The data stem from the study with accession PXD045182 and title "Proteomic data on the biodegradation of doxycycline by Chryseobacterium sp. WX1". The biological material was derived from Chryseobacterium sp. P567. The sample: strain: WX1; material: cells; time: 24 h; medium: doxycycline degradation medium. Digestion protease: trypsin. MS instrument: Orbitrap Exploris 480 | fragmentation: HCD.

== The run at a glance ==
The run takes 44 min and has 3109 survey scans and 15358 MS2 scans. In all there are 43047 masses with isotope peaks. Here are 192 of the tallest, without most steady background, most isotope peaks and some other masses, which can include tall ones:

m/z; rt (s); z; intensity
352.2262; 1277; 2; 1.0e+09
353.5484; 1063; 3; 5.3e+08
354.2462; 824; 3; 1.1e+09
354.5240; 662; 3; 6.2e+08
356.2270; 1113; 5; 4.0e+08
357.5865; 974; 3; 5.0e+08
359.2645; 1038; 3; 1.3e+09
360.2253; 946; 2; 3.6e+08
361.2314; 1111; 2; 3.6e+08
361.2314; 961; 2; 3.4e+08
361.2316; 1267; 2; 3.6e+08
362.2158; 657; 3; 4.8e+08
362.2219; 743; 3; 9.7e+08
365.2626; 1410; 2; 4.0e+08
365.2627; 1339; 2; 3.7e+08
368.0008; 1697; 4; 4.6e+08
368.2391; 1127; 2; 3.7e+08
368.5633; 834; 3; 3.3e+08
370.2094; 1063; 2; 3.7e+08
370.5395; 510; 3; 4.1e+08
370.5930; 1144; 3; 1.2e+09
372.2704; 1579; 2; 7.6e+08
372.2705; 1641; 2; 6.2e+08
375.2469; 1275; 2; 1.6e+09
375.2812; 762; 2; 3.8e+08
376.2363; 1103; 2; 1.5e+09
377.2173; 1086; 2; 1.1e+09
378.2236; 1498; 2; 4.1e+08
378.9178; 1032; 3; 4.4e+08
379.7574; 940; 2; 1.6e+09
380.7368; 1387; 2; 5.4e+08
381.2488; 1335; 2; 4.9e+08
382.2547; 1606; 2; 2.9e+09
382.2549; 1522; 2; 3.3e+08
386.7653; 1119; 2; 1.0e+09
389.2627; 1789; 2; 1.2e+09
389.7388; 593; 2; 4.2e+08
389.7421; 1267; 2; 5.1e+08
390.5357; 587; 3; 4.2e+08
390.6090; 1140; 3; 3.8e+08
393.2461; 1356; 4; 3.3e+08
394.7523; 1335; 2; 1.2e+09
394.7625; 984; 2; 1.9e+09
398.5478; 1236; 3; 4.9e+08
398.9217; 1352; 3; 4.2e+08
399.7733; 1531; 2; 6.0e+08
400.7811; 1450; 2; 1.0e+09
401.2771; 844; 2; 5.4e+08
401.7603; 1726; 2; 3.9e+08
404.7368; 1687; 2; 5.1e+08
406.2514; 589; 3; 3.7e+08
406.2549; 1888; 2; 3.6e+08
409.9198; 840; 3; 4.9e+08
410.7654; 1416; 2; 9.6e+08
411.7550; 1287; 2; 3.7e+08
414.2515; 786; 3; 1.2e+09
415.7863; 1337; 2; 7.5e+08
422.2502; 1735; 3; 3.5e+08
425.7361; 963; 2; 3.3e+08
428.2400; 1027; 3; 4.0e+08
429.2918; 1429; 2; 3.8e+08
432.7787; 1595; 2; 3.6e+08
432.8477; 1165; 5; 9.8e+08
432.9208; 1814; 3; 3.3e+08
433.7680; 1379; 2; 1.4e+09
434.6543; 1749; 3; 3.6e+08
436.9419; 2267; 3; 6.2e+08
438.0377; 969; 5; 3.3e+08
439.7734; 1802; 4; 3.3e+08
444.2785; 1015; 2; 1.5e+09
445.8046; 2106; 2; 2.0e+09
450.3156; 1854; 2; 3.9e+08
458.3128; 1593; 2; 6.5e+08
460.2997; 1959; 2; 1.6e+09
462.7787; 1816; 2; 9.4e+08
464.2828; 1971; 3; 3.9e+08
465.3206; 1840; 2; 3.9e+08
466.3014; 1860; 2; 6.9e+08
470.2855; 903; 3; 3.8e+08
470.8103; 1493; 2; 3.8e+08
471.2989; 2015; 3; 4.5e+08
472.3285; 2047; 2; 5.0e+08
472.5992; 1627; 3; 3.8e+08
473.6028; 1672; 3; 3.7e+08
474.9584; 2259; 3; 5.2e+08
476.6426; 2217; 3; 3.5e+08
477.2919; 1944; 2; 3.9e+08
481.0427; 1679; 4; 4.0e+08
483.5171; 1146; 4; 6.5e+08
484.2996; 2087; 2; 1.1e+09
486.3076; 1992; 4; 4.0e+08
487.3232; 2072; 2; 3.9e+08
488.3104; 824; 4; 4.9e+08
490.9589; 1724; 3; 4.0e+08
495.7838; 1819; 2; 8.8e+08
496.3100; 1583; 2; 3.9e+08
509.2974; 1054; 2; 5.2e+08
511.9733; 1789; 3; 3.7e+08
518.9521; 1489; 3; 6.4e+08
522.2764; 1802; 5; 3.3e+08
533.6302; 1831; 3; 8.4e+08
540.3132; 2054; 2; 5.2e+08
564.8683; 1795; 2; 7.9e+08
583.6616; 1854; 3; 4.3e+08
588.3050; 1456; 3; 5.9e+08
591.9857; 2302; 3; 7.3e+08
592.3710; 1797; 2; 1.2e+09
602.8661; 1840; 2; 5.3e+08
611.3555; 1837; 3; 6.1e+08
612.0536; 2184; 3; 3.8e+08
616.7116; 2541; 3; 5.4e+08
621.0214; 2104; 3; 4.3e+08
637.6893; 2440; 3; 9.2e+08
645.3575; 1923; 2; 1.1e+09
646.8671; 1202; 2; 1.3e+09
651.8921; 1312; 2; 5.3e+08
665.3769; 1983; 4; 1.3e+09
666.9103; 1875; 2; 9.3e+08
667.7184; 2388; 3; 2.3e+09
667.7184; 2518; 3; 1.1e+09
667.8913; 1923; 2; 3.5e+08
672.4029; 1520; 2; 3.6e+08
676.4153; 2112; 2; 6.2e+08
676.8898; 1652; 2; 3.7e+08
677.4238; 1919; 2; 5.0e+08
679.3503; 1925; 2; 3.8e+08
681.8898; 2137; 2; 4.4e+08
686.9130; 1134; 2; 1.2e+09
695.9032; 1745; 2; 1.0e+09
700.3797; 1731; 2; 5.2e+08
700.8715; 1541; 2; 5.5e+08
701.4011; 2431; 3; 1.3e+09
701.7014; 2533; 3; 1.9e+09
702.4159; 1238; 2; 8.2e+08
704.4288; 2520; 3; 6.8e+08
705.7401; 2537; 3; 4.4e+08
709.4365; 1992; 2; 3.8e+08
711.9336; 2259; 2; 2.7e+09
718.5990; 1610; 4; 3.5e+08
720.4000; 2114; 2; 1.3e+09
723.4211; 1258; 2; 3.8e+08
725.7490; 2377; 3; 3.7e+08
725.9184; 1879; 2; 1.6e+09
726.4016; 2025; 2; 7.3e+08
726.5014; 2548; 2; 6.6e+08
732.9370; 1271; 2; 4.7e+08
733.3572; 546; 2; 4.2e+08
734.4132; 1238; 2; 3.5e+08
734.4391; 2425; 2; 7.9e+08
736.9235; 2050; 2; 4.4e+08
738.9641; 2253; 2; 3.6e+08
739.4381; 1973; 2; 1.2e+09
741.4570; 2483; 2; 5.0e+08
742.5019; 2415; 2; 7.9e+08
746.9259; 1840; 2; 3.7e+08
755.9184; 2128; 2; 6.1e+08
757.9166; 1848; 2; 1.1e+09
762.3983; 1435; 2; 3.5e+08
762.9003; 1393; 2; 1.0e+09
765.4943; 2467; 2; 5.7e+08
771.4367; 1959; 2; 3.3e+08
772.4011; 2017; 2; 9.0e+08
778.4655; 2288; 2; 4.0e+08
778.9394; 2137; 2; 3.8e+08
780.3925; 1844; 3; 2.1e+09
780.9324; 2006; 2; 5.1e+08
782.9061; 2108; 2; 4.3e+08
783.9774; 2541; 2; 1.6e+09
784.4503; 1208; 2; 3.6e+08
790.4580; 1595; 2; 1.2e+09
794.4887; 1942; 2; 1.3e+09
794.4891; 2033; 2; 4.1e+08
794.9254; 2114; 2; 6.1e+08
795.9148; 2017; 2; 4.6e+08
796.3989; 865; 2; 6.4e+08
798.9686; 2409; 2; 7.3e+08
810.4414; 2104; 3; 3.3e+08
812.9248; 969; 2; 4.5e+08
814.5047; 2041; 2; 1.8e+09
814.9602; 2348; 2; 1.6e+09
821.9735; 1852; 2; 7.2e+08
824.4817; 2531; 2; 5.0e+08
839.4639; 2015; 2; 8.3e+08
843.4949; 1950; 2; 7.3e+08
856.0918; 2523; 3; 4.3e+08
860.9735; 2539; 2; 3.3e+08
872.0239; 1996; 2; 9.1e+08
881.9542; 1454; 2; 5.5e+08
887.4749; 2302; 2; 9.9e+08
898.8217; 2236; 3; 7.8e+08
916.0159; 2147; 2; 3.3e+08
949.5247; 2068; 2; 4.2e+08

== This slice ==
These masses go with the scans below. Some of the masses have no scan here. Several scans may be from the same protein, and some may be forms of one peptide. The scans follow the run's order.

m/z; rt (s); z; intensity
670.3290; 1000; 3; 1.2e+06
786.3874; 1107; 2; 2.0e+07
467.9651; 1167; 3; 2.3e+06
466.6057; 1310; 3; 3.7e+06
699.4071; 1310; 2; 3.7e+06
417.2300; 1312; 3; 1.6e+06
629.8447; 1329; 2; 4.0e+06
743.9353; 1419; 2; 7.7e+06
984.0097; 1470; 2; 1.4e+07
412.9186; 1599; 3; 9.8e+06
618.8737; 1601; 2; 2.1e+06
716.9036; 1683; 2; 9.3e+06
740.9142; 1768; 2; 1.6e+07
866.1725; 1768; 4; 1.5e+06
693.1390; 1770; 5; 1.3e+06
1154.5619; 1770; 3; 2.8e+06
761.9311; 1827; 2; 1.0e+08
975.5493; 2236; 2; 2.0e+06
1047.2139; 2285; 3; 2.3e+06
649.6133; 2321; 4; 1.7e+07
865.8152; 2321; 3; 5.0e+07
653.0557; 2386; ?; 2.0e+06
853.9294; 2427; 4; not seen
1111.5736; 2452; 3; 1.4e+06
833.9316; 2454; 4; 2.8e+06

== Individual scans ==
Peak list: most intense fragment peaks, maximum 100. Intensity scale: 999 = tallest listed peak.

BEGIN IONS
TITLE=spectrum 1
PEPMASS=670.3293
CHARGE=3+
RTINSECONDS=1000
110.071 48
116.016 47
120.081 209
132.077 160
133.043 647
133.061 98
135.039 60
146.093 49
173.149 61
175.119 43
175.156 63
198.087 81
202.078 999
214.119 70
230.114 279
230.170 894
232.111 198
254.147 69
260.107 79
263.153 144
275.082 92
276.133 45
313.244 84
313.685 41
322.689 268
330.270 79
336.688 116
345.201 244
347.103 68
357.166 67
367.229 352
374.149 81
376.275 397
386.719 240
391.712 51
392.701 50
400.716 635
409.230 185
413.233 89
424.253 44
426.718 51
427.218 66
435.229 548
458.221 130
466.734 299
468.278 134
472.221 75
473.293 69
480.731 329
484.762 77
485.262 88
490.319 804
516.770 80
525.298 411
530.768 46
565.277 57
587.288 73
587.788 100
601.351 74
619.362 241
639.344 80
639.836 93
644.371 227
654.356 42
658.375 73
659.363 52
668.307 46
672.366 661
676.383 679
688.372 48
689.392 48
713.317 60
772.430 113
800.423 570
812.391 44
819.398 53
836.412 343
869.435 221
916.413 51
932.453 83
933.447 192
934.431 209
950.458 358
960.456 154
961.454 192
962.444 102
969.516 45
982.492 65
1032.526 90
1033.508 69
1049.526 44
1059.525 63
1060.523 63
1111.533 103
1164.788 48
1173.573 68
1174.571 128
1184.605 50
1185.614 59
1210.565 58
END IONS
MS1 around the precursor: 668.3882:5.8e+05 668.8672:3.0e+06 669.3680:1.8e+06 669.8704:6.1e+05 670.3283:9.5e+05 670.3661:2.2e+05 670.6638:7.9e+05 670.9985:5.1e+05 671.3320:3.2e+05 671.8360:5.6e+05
Leading candidate: (tmt)-HTGFQC(cam)VNC(cam)GENK(tmt)
Reliability: 0.99
Also possible: none
Annotated peaks:
376.275	y1
490.319	y2
619.362	y3
676.383	y4
836.412	y5
950.458	y6
1049.526	y7
367.229	b1
468.278	b2
525.298	b3
263.153	b3^2
672.366	b4
336.688	b4^2
800.423	b5
400.716	b5^2
960.456	b6
480.731	b6^2
1059.525	b7
1173.573	b8
587.288	b8^2
473.293	y2-17
601.351	y3-18
658.375	y4-18
932.453	y6-18
254.147	b3-18^2
654.356	b4-18
391.712	b5-18^2
472.221	b6-17^2
644.371	a4
772.430	a5
214.119	internal-VN
232.111	internal-C(cam)V-28
260.107	internal-C(cam)V
275.082	internal-NC(cam)
276.133	internal-FQ
347.103	internal-C(cam)GE
374.149	internal-C(cam)VN
110.071	immonium H
120.081	immonium F
133.043	immonium C(cam)
230.170	whole tag
587.788	b8^2 isotope
1060.523	b7 isotope

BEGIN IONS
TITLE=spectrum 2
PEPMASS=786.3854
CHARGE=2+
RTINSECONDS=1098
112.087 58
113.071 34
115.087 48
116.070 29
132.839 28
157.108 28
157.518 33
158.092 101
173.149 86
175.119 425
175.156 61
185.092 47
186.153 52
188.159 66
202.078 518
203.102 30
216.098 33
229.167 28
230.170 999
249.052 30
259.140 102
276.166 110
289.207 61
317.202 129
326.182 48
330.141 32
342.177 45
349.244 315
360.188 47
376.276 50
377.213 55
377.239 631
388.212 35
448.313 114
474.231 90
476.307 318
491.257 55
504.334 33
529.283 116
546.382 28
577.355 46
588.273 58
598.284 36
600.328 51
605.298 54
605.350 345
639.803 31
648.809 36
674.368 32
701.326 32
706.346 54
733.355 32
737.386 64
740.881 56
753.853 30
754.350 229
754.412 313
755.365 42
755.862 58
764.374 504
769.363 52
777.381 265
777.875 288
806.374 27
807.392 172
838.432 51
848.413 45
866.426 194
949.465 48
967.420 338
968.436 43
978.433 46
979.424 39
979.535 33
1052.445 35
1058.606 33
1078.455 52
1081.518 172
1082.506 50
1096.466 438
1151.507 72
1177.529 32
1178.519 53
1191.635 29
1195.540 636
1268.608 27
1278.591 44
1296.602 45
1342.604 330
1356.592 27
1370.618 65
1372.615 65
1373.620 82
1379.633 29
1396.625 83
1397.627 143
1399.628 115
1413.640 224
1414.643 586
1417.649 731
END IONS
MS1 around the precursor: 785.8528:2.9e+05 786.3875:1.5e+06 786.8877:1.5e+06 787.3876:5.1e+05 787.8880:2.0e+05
Leading candidate: (tmt)-FVEC(cam)TTNNTTR
Reliability: 0.99
Also possible: none
Annotated peaks:
175.119	y1
276.166	y2
377.213	y3
491.257	y4
605.298	y5
706.346	y6
807.392	y7
967.420	y8
1096.466	y9
377.239	b1
476.307	b2
605.350	b3
866.426	b5
1081.518	b7
1296.602	b9
157.108	y1-18
158.092	y1-17
259.140	y2-17
360.188	y3-17
474.231	y4-17
588.273	y5-17
1078.455	y9-18
848.413	b5-18
949.465	b6-18
1278.591	b9-18
1379.633	b10-18
349.244	a1
448.313	a2
577.355	a3
838.432	a5
1268.608	a9
777.381	p-18^2
777.875	p-17^2
185.092	internal-TT-18
203.102	internal-TT
216.098	internal-TN
330.141	internal-TNN
112.087	immonium R-17
230.170	whole tag

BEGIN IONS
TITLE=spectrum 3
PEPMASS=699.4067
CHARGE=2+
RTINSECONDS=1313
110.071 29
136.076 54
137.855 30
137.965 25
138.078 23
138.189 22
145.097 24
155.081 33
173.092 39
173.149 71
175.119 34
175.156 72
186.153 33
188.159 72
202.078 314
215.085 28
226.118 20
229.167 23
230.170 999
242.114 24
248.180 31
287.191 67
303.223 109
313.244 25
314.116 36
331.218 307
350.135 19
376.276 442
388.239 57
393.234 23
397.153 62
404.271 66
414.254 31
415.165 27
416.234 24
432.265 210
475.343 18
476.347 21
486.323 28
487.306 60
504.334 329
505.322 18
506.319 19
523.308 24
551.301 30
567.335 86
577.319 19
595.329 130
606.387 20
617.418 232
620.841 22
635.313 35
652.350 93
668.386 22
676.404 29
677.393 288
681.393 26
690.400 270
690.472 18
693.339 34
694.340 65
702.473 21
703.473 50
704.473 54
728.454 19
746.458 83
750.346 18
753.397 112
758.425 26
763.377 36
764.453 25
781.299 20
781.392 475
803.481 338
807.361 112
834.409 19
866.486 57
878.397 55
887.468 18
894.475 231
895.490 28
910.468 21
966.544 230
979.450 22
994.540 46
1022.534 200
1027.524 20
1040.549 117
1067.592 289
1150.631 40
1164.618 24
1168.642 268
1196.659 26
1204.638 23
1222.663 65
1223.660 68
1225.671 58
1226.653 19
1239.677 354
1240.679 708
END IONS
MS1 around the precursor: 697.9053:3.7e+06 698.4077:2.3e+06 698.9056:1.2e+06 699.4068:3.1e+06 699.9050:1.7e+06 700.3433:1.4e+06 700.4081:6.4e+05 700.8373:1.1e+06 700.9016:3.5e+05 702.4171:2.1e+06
Leading candidate: (tmt)-TTYGEIQK(tmt)
Reliability: 0.99
Also possible: none
Annotated peaks:
376.276	y1
504.334	y2
617.418	y3
746.458	y4
803.481	y5
966.544	y6
1067.592	y7
331.218	b1
432.265	b2
595.329	b3
652.350	b4
781.392	b5
894.475	b6
1022.534	b7
486.323	y2-18
487.306	y2-17
728.454	y4-18
393.234	y5-18^2
414.254	b2-18
577.319	b3-18
763.377	b5-18
303.223	a1
404.271	a2
567.335	a3
753.397	a5
866.486	a6
994.540	a7
690.400	p-18^2
350.135	internal-YGE
136.076	immonium Y
230.170	whole tag

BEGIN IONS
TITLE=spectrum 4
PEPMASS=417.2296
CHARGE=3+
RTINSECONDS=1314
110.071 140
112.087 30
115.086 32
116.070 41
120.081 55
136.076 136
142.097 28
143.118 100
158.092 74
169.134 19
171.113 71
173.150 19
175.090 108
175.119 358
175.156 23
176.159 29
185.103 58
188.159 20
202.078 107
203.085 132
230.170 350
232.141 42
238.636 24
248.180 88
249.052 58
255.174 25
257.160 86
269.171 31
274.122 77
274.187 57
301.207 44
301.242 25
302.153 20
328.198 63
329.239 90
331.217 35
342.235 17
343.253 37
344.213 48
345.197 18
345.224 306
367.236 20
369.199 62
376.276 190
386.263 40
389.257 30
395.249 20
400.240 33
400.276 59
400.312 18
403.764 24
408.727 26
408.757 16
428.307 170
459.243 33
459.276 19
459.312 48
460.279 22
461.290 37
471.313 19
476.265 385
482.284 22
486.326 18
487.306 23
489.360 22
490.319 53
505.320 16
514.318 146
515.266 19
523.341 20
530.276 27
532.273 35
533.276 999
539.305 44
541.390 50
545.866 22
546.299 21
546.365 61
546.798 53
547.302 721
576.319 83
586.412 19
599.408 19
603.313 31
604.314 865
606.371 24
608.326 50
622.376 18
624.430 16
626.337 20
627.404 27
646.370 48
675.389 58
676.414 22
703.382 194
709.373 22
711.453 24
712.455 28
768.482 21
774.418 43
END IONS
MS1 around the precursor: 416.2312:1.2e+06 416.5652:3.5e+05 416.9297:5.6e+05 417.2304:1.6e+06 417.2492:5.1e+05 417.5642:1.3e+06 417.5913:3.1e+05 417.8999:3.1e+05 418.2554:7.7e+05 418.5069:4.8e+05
Leading candidate: (tmt)-TSDAVAMAVR
Reliability: 0.99
Also possible: none
Annotated peaks:
175.119	y1
274.187	y2
345.224	y3
476.265	y4
238.636	y4^2
547.302	y5
646.370	y6
331.217	b1
533.276	b3
604.314	b4
703.382	b5
774.418	b6
158.092	y1-17
257.160	y2-17
328.198	y3-17
459.243	y4-17
530.276	y5-17
400.240	b2-18
515.266	b3-18
576.319	a4
675.389	a5
143.118	internal-AV-28
171.113	internal-AV
175.090	internal-AM-28
203.085	internal-AM
274.122	internal-AMA
302.153	internal-VAM
112.087	immonium R-17
230.170	whole tag

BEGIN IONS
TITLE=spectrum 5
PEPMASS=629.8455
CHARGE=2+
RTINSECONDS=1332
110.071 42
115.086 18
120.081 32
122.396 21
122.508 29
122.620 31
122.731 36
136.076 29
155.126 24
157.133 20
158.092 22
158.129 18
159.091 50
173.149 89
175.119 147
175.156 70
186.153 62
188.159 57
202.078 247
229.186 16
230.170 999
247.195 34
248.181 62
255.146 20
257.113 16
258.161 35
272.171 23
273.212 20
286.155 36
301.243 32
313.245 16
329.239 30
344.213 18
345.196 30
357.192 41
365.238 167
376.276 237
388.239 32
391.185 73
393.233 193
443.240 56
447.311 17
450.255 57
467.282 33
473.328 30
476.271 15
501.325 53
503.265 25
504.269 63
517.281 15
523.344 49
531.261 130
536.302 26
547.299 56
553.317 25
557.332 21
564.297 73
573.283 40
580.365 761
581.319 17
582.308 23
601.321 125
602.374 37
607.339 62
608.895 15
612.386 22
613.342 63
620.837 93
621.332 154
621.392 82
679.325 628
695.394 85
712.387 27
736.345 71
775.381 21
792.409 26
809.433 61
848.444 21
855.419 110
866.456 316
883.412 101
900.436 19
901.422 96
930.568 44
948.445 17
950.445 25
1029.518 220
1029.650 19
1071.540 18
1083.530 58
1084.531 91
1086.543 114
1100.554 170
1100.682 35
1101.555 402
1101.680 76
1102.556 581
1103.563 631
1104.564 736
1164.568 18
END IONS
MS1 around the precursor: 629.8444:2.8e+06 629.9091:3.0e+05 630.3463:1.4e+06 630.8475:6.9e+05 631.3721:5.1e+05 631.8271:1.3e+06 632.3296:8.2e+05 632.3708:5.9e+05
Leading candidate: (tmt)-YGNDGFK(tmt)
Reliability: 0.99
Also possible: none
Annotated peaks:
376.276	y1
523.344	y2
580.365	y3
695.394	y4
809.433	y5
866.456	y6
393.233	b1
450.255	b2
564.297	b3
679.325	b4
736.345	b5
883.412	b6
792.409	y5-17
848.444	y6-18
365.238	a1
536.302	a3
855.419	a6
620.837	p-18^2
621.332	p-17^2
120.081	immonium F
136.076	immonium Y
230.170	whole tag

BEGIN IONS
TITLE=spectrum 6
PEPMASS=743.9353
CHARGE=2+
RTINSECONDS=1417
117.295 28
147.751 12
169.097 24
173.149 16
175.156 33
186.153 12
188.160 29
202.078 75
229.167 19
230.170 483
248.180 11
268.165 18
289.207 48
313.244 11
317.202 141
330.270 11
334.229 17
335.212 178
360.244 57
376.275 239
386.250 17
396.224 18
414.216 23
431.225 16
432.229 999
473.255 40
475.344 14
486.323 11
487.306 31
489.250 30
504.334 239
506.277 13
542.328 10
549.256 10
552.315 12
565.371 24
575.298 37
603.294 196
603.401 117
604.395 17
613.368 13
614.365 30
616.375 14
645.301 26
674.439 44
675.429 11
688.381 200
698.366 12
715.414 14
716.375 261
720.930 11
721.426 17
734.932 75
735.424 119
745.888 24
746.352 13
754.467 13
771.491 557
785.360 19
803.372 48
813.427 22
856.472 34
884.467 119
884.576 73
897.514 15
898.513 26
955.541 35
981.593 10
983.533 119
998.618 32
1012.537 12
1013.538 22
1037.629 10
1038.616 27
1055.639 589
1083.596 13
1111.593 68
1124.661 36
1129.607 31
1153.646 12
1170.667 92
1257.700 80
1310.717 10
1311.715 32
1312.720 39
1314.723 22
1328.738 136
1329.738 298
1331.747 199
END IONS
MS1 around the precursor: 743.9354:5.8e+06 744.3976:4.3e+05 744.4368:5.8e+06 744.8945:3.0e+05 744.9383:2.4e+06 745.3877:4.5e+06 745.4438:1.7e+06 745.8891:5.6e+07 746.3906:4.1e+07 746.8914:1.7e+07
Leading candidate: (tmt)-SN(deam)GNLPAVQK(tmt)
Reliability: 0.99
Also possible: none
Annotated peaks:
376.275	y1
504.334	y2
603.401	y3
674.439	y4
771.491	y5
386.250	y5^2
884.576	y6
998.618	y7
1055.639	y8
1170.667	y9
317.202	b1
432.229	b2
489.250	b3
603.294	b4
716.375	b5
813.427	b6
884.467	b7
983.533	b8
1111.593	b9
486.323	y2-18
487.306	y2-17
754.467	y5-17
981.593	y7-17
1038.616	y8-17
1153.646	y9-17
414.216	b2-18
698.366	b5-18
289.207	a1
575.298	a4
688.381	a5
856.472	a7
955.541	a8
1083.596	a9
734.932	p-18^2
735.424	p-17^2
169.097	internal-PA
268.165	internal-PAV
396.224	internal-NLPA
230.170	whole tag

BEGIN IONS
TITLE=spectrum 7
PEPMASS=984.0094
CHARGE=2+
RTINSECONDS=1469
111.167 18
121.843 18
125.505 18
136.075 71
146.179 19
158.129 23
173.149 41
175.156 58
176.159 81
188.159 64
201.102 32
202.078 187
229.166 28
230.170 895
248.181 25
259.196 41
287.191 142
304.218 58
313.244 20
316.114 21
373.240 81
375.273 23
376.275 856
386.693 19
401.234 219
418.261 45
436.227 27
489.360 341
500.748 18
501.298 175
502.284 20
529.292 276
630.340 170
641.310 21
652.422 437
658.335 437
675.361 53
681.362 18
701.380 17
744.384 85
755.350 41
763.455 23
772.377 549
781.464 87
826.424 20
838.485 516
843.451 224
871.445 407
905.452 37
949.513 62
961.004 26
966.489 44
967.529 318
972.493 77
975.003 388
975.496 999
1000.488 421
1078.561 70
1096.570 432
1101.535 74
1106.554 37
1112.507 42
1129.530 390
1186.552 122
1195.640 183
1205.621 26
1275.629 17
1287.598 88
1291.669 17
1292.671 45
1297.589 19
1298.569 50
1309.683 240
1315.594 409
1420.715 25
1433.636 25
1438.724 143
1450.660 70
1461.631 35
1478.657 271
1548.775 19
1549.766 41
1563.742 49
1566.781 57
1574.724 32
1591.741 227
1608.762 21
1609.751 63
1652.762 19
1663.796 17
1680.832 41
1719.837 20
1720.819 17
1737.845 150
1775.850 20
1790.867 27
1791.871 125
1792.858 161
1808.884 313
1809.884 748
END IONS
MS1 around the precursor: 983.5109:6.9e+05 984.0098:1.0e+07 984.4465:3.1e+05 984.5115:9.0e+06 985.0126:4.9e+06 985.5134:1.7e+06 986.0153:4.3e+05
Leading candidate: (tmt)-GNQENVEEGEYLK(tmt)
Reliability: 0.99
Also possible: none
Annotated peaks:
376.275	y1
489.360	y2
652.422	y3
781.464	y4
838.485	y5
967.529	y6
1096.570	y7
1195.640	y8
1309.683	y9
1438.724	y10
1566.781	y11
1680.832	y12
287.191	b1
401.234	b2
529.292	b3
658.335	b4
772.377	b5
871.445	b6
1000.488	b7
1129.530	b8
1186.552	b9
1315.594	b10
1478.657	b11
1591.741	b12
763.455	y4-18
949.513	y6-18
1078.561	y7-18
1291.669	y9-18
1420.715	y10-18
1548.775	y11-18
1549.766	y11-17
1663.796	y12-17
641.310	b4-17
755.350	b5-17
1112.507	b8-17
1297.589	b10-18
1298.569	b10-17
1461.631	b11-17
1574.724	b12-17
259.196	a1
373.240	a2
501.298	a3
630.340	a4
744.384	a5
843.451	a6
972.493	a7
1101.535	a8
1287.598	a10
1450.660	a11
1563.742	a12
975.003	p-18^2
975.496	p-17^2
316.114	internal-EEG
136.075	immonium Y
230.170	whole tag

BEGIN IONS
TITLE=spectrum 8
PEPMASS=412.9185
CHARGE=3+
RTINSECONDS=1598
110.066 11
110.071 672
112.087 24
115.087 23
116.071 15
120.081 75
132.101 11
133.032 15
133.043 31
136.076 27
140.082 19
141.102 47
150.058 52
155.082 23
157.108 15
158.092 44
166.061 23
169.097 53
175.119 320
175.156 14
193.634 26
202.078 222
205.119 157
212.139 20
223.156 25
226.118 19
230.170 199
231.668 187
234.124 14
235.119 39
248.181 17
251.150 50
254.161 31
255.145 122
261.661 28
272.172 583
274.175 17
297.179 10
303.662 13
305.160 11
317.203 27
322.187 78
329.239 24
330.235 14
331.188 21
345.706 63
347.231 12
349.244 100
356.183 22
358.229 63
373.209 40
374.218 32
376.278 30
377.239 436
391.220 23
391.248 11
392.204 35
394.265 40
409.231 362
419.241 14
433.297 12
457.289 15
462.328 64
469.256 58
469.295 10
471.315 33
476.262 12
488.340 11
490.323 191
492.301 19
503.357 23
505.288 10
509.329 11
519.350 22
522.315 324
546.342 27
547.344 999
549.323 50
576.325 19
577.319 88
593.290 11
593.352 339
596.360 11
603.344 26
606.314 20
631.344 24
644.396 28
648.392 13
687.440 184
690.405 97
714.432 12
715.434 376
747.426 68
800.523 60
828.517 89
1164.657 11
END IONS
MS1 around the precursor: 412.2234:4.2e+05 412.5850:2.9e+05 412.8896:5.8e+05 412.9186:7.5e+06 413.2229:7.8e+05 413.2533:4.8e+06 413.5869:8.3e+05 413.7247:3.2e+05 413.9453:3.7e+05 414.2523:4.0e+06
Leading candidate: (tmt)-FIGPALHPR
Reliability: 0.99
Also possible: none
Annotated peaks:
175.119	y1
272.172	y2
409.231	y3
205.119	y3^2
522.315	y4
261.661	y4^2
593.352	y5
297.179	y5^2
690.405	y6
345.706	y6^2
747.426	y7
374.218	y7^2
377.239	b1
490.323	b2
547.344	b3
644.396	b4
715.434	b5
828.517	b6
157.108	y1-18
158.092	y1-17
254.161	y2-18
255.145	y2-17
391.220	y3-18
392.204	y3-17
505.288	y4-17
576.325	y5-17
349.244	a1
462.328	a2
519.350	a3
687.440	a5
800.523	a6
141.102	internal-PA-28
155.082	internal-GP
169.097	internal-PA
223.156	internal-LH-28
226.118	internal-GPA
235.119	internal-HP
251.150	internal-LH
322.187	internal-ALH
419.241	internal-PALH
110.071	immonium H
112.087	immonium R-17
120.081	immonium F
230.170	whole tag

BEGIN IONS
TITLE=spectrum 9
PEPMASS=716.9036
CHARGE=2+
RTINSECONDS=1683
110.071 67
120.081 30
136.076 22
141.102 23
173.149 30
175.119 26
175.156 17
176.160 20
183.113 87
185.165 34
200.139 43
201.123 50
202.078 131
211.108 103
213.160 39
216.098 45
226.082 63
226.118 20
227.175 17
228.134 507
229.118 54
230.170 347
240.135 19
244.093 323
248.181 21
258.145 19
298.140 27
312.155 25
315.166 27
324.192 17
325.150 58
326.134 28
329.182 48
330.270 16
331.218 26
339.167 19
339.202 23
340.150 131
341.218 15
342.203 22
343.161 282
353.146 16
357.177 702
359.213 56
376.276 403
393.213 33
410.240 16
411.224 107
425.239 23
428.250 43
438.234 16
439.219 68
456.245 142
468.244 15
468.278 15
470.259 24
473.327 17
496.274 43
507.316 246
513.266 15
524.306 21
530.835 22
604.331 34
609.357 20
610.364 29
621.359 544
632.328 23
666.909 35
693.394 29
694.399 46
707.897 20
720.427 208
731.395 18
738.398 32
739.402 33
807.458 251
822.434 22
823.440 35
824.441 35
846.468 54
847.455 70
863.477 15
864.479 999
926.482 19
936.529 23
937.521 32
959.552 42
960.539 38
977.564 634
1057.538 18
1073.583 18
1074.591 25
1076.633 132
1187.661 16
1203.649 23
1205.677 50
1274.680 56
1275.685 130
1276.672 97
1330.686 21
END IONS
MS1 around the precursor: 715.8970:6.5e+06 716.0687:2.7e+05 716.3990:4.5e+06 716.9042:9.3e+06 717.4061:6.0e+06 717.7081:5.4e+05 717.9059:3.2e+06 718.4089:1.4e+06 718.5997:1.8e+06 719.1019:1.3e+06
Leading candidate: INEVLGSVNMK(tmt)
Reliability: 0.99
Also possible: none
Annotated peaks:
376.276	y1
507.316	y2
621.359	y3
720.427	y4
807.458	y5
864.479	y6
977.564	y7
1076.633	y8
1205.677	y9
228.134	b2
357.177	b3
456.245	b4
1057.538	b10
604.331	y3-17
846.468	y6-18
847.455	y6-17
959.552	y7-18
960.539	y7-17
1187.661	y9-18
211.108	b2-17
339.167	b3-18
340.150	b3-17
438.234	b4-18
439.219	b4-17
200.139	a2
329.182	a3
428.250	a4
707.897	p-18^2
185.165	internal-VL-28
201.123	internal-EV-28
213.160	internal-VL
216.098	internal-NE-28
226.082	internal-NE-18
229.118	internal-EV
240.135	internal-LGS-18
244.093	internal-NE
258.145	internal-LGS
324.192	internal-EVL-18
325.150	internal-NEV-18
342.203	internal-EVL
343.161	internal-NEV
230.170	whole tag

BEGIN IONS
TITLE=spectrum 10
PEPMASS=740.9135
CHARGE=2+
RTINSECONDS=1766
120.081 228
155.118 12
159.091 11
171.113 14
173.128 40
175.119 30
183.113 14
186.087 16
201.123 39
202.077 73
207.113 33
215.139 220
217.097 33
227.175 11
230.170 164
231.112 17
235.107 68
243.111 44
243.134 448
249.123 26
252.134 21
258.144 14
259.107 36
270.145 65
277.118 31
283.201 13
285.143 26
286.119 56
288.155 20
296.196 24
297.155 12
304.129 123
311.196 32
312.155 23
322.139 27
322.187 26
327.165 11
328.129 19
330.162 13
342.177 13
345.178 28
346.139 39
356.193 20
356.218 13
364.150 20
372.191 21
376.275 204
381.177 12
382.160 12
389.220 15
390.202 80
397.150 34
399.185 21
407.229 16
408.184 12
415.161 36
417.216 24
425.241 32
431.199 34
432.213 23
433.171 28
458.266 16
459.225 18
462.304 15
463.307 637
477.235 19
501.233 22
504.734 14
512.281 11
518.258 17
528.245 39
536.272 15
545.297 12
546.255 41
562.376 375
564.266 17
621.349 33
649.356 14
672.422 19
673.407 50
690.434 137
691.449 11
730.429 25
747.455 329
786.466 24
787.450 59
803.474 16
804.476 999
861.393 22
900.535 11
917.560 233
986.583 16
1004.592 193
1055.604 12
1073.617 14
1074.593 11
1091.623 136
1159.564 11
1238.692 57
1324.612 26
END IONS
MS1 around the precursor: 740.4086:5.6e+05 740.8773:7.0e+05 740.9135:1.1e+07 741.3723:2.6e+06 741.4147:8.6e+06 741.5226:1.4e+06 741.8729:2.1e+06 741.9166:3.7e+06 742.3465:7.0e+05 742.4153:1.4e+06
Leading candidate: LEFSSLGGQVSK(tmt)
Reliability: 0.99
Also possible: none
Annotated peaks:
376.275	y1
463.307	y2
562.376	y3
690.434	y4
747.455	y5
804.476	y6
917.560	y7
1004.592	y8
1091.623	y9
1238.692	y10
243.134	b2
390.202	b3
477.235	b4
564.266	b5
672.422	y4-18
673.407	y4-17
730.429	y5-17
786.466	y6-18
787.450	y6-17
900.535	y7-17
986.583	y8-18
1073.617	y9-18
1074.593	y9-17
372.191	b3-18
459.225	b4-18
546.255	b5-18
215.139	a2
536.272	a5
171.113	internal-LG
173.128	internal-SL-28
183.113	internal-SL-18
186.087	internal-GQ
201.123	internal-SL
207.113	internal-FS-28
217.097	internal-FS-18
235.107	internal-FS
243.111	internal-GGQ
249.123	internal-EF-28
258.144	internal-SLG
259.107	internal-EF-18
270.145	internal-SSL-18
277.118	internal-EF
288.155	internal-SSL
304.129	internal-FSS-18
322.139	internal-FSS
342.177	internal-GGQV
345.178	internal-SSLG
346.139	internal-EFS-18
356.193	internal-LGGQ
364.150	internal-EFS
120.081	immonium F
230.170	whole tag

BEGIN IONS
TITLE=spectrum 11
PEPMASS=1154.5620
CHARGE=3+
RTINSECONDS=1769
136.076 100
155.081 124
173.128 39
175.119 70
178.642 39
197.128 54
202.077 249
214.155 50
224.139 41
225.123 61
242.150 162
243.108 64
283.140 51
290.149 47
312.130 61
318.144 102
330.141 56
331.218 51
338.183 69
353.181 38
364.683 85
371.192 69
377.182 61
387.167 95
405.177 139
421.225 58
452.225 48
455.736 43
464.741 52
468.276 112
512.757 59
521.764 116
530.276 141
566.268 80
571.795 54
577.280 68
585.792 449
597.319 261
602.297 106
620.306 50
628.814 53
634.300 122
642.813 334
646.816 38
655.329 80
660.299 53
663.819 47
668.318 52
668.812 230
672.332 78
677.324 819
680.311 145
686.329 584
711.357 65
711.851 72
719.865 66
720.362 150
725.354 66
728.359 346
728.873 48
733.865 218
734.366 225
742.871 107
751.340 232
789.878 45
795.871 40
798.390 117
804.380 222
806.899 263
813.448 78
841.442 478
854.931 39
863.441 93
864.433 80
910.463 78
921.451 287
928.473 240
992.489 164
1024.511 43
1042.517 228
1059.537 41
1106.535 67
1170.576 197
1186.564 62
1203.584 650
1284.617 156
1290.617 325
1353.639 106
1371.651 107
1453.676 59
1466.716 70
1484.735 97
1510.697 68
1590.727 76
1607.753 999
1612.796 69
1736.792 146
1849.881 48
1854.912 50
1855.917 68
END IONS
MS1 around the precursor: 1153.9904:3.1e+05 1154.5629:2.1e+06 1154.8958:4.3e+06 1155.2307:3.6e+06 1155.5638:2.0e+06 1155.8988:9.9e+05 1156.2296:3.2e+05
Leading candidate: (tmt)-THEMLSNQNSIQLEPGYSPNAGLANNNYR
Reliability: 0.99
Also possible: none
Annotated peaks:
175.119	y1
338.183	y2
452.225	y3
566.268	y4
680.311	y5
751.340	y6
864.433	y7
921.451	y8
992.489	y9
1106.535	y10
1203.584	y11
602.297	y11^2
1290.617	y12
1453.676	y13
1510.697	y14
1607.753	y15
804.380	y15^2
1736.792	y16
1849.881	y17
331.218	b1
468.276	b2
597.319	b3
728.359	b4
364.683	b4^2
841.442	b5
421.225	b5^2
928.473	b6
464.741	b6^2
1042.517	b7
521.764	b7^2
1170.576	b8
585.792	b8^2
1284.617	b9
642.813	b9^2
1371.651	b10
686.329	b10^2
1484.735	b11
742.871	b11^2
1612.796	b12
806.899	b12^2
863.441	b13^2
1854.912	b14
1186.564	y11-17
1590.727	y15-17
795.871	y15-17^2
910.463	b6-18
455.736	b6-18^2
1024.511	b7-18
512.757	b7-18^2
577.280	b8-17^2
634.300	b9-17^2
1353.639	b10-18
677.324	b10-18^2
1466.716	b11-18
733.865	b11-18^2
798.390	b12-17^2
854.931	b13-17^2
813.448	a5
155.081	internal-PG
214.155	internal-IQ-28
242.150	internal-IQ
243.108	internal-NQ
283.140	internal-PNA
312.130	internal-SNQ-18
318.144	internal-PGY
330.141	internal-SNQ
353.181	internal-QLE-18
371.192	internal-QLE
405.177	internal-PGYS
136.076	immonium Y
734.366	b11-18^2 isotope
1855.917	b14 isotope

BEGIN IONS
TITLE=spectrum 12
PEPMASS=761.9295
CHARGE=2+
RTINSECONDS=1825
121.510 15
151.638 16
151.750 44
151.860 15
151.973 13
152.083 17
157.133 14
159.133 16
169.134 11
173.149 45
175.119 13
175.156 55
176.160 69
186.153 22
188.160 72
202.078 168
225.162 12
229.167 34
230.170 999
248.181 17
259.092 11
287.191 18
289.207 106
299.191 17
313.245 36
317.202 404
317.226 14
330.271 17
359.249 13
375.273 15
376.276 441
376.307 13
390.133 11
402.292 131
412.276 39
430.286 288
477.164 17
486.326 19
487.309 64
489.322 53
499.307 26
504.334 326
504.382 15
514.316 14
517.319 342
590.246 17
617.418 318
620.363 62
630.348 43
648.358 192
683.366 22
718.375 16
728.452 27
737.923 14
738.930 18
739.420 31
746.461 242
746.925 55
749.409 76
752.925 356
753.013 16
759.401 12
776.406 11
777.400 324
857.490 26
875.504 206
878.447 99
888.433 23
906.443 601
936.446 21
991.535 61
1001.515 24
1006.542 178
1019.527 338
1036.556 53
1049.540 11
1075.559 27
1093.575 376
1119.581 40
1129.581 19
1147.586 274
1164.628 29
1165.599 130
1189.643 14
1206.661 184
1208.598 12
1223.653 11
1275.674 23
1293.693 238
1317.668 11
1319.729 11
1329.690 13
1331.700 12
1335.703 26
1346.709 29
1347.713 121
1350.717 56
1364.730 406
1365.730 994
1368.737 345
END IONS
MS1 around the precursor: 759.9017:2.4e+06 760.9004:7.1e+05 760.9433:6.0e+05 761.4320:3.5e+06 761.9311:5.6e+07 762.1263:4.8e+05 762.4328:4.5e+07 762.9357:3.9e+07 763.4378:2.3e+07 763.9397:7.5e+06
Leading candidate: (tmt)-SLSMEELQK(tmt)
Reliability: 0.50
Also possible: (tmt)-SISMEELQK(tmt) [0.50]
Mass alone cannot separate the I and L versions.
Annotated peaks (first sequence):
376.276	y1
504.334	y2
617.418	y3
746.461	y4
875.504	y5
1006.542	y6
1093.575	y7
1206.661	y8
317.202	b1
430.286	b2
517.319	b3
648.358	b4
777.400	b5
906.443	b6
1019.527	b7
1147.586	b8
359.249	y1-17
486.326	y2-18
487.309	y2-17
728.452	y4-18
857.490	y5-18
1075.559	y7-18
1189.643	y8-17
412.276	b2-18
499.307	b3-18
630.348	b4-18
888.433	b6-18
1001.515	b7-18
1129.581	b8-18
289.207	a1
402.292	a2
489.322	a3
620.363	a4
749.409	a5
878.447	a6
991.535	a7
752.925	p-18^2
259.092	internal-EE
390.133	internal-MEE
477.164	internal-SMEE
230.170	whole tag

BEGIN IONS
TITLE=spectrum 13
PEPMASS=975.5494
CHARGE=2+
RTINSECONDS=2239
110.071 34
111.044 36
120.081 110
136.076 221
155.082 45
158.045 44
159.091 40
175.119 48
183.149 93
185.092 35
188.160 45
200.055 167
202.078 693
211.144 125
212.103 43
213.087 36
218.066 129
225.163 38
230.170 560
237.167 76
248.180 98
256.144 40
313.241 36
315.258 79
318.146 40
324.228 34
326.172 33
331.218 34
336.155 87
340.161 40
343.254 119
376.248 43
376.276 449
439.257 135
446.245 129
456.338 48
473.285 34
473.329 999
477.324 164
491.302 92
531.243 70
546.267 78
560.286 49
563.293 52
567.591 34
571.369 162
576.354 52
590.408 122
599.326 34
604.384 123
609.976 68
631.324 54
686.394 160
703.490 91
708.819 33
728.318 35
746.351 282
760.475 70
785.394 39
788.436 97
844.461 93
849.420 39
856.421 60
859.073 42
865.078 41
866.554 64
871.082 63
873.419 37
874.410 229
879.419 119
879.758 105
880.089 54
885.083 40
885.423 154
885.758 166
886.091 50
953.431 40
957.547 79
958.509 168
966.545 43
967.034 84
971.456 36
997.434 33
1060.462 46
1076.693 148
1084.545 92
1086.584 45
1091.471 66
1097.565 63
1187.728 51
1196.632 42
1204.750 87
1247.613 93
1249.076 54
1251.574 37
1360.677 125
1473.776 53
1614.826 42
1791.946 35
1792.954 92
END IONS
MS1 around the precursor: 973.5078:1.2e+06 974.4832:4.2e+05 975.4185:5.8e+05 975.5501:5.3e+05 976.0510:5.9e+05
Leading candidate: (tmt)-TDNADQPLYLITK(tmt)
Reliability: 0.99
Also possible: none
Annotated peaks:
376.276	y1
477.324	y2
590.408	y3
703.490	y4
866.554	y5
1076.693	y7
1204.750	y8
331.218	b1
446.245	b2
560.286	b3
631.324	b4
746.351	b5
874.410	b6
971.456	b7
1084.545	b8
1247.613	b9
1473.776	b11
1187.728	y8-17
966.545	p-18^2
967.034	p-17^2
136.076	immonium Y
230.170	whole tag

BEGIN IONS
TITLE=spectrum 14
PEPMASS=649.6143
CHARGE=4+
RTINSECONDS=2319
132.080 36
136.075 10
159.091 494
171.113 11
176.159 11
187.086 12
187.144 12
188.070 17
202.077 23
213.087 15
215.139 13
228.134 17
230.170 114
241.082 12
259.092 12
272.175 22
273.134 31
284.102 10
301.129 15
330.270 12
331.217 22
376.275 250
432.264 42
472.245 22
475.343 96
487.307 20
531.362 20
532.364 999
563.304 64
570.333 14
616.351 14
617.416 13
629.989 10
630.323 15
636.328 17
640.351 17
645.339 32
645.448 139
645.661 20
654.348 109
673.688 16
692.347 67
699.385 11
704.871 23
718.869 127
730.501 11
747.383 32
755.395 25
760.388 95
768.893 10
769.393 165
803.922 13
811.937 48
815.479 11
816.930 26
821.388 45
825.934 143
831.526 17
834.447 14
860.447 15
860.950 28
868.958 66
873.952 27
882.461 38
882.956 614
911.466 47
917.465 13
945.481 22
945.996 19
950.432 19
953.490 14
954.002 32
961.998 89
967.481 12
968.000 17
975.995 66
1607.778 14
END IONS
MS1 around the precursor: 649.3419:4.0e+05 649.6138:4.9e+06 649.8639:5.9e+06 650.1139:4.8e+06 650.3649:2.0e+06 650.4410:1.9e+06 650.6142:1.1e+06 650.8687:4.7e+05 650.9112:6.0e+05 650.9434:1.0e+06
Leading candidate: (tmt)-TTMEEEK(tmt)ETLNWIGVK(tmt)
Reliability: 0.99
Also possible: none
Annotated peaks:
376.275	y1
475.343	y2
532.364	y3
645.448	y4
831.526	y5
331.217	b1
432.264	b2
563.304	b3
692.347	b4
821.388	b5
950.432	b6
654.348	b7^2
718.869	b8^2
769.393	b9^2
825.934	b10^2
882.956	b11^2
975.995	b12^2
645.339	b7-18^2
760.388	b9-18^2
816.930	b10-18^2
873.952	b11-18^2
967.481	b12-17^2
171.113	internal-IG
187.144	internal-TL-28
215.139	internal-TL
228.134	internal-LN
241.082	internal-EE-18
259.092	internal-EE
273.134	internal-NW-28
301.129	internal-NW
487.307	internal-EK(tmt)
616.351	internal-EEK(tmt)
159.091	immonium W
230.170	whole tag

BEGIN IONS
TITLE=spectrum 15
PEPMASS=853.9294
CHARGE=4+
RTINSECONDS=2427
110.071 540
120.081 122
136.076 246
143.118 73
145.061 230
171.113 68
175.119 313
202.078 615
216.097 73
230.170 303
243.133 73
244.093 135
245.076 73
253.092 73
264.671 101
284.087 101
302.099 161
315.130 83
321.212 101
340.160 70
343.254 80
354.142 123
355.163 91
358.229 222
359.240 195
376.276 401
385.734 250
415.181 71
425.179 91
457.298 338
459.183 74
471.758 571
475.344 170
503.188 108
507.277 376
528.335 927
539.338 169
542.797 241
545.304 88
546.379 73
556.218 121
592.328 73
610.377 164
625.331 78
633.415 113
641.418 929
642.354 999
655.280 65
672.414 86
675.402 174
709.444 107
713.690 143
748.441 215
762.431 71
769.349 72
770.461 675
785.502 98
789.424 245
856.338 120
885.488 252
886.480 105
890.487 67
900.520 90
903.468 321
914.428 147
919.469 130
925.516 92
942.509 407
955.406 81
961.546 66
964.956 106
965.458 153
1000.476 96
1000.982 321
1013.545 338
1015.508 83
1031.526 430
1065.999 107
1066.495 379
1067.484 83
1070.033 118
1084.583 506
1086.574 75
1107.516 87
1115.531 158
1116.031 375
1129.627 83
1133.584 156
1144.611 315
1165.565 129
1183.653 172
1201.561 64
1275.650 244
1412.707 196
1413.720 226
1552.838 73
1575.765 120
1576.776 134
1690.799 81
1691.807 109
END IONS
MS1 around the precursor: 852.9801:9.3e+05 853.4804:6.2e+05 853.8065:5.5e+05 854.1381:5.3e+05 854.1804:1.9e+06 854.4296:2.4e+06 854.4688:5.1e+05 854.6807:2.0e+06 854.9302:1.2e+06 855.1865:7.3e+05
Leading candidate: (tmt)-QVALEN(deam)GAAVVMATHDYHMIQNFPGEAIR
Reliability: 0.99
Also possible: none
Annotated peaks:
175.119	y1
359.240	y3
545.304	y5
642.354	y6
789.424	y7
903.468	y8
1031.526	y9
1144.611	y10
1275.650	y11
1412.707	y12
1575.765	y13
1690.799	y14
914.428	y15^2
964.956	y16^2
1000.476	y17^2
1065.999	y18^2
1115.531	y19^2
358.229	b1
457.298	b2
528.335	b3
641.418	b4
770.461	b5
885.488	b6
942.509	b7
1013.545	b8
1084.583	b9
1183.653	b10
919.469	b16^2
625.331	y6-17
143.118	internal-VA-28
171.113	internal-VA
243.133	internal-LE
244.093	internal-N(deam)GA
245.076	internal-EN(deam)
253.092	internal-HD
284.087	internal-EN(deam)G-18
302.099	internal-EN(deam)G
315.130	internal-N(deam)GAA
354.142	internal-THD
355.163	internal-PGEA
415.181	internal-LEN(deam)G
425.179	internal-ATHD
110.071	immonium H
120.081	immonium F
136.076	immonium Y
230.170	whole tag
965.458	y16^2 isotope
1116.031	y19^2 isotope
1413.720	y12 isotope
1576.776	y13 isotope
1691.807	y14 isotope

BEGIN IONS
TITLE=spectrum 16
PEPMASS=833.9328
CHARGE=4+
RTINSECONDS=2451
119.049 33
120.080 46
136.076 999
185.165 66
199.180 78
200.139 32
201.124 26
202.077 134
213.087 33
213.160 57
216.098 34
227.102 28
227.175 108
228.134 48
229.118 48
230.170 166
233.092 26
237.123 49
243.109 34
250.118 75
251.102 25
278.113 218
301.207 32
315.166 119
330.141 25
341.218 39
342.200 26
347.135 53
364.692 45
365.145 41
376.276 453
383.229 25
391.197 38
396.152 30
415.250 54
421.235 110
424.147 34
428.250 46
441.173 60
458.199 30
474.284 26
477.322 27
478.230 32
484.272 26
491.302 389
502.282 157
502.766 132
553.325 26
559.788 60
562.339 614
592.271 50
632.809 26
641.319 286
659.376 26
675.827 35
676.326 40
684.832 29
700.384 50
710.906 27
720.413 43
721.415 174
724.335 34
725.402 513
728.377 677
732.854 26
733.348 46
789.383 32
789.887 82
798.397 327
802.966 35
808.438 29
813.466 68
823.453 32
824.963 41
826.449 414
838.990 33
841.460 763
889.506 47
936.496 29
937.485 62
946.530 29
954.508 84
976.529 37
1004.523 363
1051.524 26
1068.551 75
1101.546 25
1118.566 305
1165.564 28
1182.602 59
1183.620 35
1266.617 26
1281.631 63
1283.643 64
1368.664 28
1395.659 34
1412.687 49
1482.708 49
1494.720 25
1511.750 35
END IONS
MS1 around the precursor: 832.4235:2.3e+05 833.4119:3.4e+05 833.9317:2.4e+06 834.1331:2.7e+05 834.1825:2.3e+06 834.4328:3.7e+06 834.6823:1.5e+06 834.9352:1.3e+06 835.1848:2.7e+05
Leading candidate: (tmt)-ANSPELYNYSNLIIVETNNQTYADK(tmt)
Reliability: 0.99
Also possible: none
Annotated peaks:
376.276	y1
491.302	y2
562.339	y3
725.402	y4
826.449	y5
954.508	y6
1068.551	y7
1182.602	y8
1283.643	y9
1412.687	y10
1511.750	y11
301.207	b1
415.250	b2
502.282	b3
728.377	b5
841.460	b6
1004.523	b7
1118.566	b8
1281.631	b9
1368.664	b10
1482.708	b11
808.438	y5-18
936.496	y6-18
937.485	y6-17
1051.524	y7-17
1165.564	y8-17
1266.617	y9-17
1395.659	y10-17
1494.720	y11-17
484.272	b3-18
823.453	b6-18
1101.546	b8-17
474.284	a3
700.384	a5
813.466	a6
976.529	a7
185.165	internal-IV-28
199.180	internal-LI-28
200.139	internal-NL-28
201.124	internal-VE-28
213.160	internal-IV
216.098	internal-TN
227.102	internal-PE
227.175	internal-LI
228.134	internal-NL
229.118	internal-VE
233.092	internal-YS-18
243.109	internal-NQ
250.118	internal-YN-28
251.102	internal-YS
278.113	internal-YN
315.166	internal-SNL
330.141	internal-TNN
341.218	internal-NLI
342.200	internal-IVE
347.135	internal-NYS-18
365.145	internal-NYS
391.197	internal-LYN
428.250	internal-SNLI
441.173	internal-YNY
458.199	internal-TNNQ
478.230	internal-YSNL
136.076	immonium Y
230.170	whole tag

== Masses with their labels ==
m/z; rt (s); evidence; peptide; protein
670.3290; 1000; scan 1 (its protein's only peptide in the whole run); (tmt)-HTGFQC(cam)VNC(cam)GENK(tmt); DUF2797 domain-containing protein (A0A411DSE4) (rests on one peptide)
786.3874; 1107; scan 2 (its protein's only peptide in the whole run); (tmt)-FVEC(cam)TTNNTTR; Probable transcriptional regulatory protein EU348_11985 (A0A411DNE0) (rests on one peptide)
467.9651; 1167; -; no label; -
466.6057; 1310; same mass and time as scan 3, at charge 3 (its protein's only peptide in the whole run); (tmt)-TTYGEIQK(tmt); M23ase beta-sheet core domain-containing protein (A0A411DQR3) (rests on one peptide)
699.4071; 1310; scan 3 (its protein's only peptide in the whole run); (tmt)-TTYGEIQK(tmt); M23ase beta-sheet core domain-containing protein (A0A411DQR3) (rests on one peptide)
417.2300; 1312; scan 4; (tmt)-TSDAVAMAVR; Bifunctional nuclease family protein (A0AAD1DTR3)
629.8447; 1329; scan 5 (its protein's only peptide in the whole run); (tmt)-YGNDGFK(tmt); Alkaline phosphatase family protein (A0A5R9PKB0) (rests on one peptide)
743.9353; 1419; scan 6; (tmt)-SN(deam)GNLPAVQK(tmt); tatC
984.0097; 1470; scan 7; (tmt)-GNQENVEEGEYLK(tmt); yidC
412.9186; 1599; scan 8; (tmt)-FIGPALHPR; tatC
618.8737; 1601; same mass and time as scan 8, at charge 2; (tmt)-FIGPALHPR; tatC
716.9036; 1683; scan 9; INEVLGSVNMK(tmt); Cell division ATP-binding protein FtsE (A0AAD1DV90)
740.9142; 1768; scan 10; LEFSSLGGQVSK(tmt); yidC
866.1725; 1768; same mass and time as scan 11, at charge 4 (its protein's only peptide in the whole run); (tmt)-THEMLSNQNSIQLEPGYSPNAGLANNNYR; T9SS type A sorting domain-containing protein (A0A411DSR9) (rests on one peptide)
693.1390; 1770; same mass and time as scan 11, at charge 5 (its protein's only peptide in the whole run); (tmt)-THEMLSNQNSIQLEPGYSPNAGLANNNYR; T9SS type A sorting domain-containing protein (A0A411DSR9) (rests on one peptide)
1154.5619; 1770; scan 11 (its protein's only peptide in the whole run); (tmt)-THEMLSNQNSIQLEPGYSPNAGLANNNYR; T9SS type A sorting domain-containing protein (A0A411DSR9) (rests on one peptide)
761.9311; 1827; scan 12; (tmt)-SLSMEELQK(tmt) (I or L uncertain); Bifunctional nuclease family protein (A0AAD1DTR3)
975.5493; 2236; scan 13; (tmt)-TDNADQPLYLITK(tmt); yidC
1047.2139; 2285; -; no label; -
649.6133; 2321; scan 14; (tmt)-TTMEEEK(tmt)ETLNWIGVK(tmt); yidC
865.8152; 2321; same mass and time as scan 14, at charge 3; (tmt)-TTMEEEK(tmt)ETLNWIGVK(tmt); yidC
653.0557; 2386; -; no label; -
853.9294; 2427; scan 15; (tmt)-QVALEN(deam)GAAVVMATHDYHMIQNFPGEAIR; Cell division ATP-binding protein FtsE (A0AAD1DV90)
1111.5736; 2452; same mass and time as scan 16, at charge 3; (tmt)-ANSPELYNYSNLIIVETNNQTYADK(tmt); LysM peptidoglycan-binding domain-containing protein (A0A411DU55)
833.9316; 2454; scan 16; (tmt)-ANSPELYNYSNLIIVETNNQTYADK(tmt); LysM peptidoglycan-binding domain-containing protein (A0A411DU55)

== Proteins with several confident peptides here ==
- Scans 4 and 12: 2 peptides of Bifunctional nuclease family protein (EG352_04235, A0AAD1DTR3, Chryseobacterium indologenes). These scans cover residues 110-119 and 162-170 of its 199 residues.
- Scans 6 and 8: 2 peptides of Sec-independent protein translocase protein TatC (tatC, A0AAD0YTL6, Chryseobacterium indologenes). These scans cover residues 116-124 and 266-275 of its 275 residues.
- Scans 7, 10, 13 and 14: 4 peptides of Membrane protein insertase YidC (yidC, A0A411DKB3, Chryseobacterium indologenes). These scans cover residues 82-93, 106-118, 232-247 and 266-278 of its 599 residues.
- Scans 9 and 15: 2 peptides of Cell division ATP-binding protein FtsE (EG352_12800, A0AAD1DV90, Chryseobacterium indologenes). These scans cover residues 128-138 and 192-220 of its 236 residues.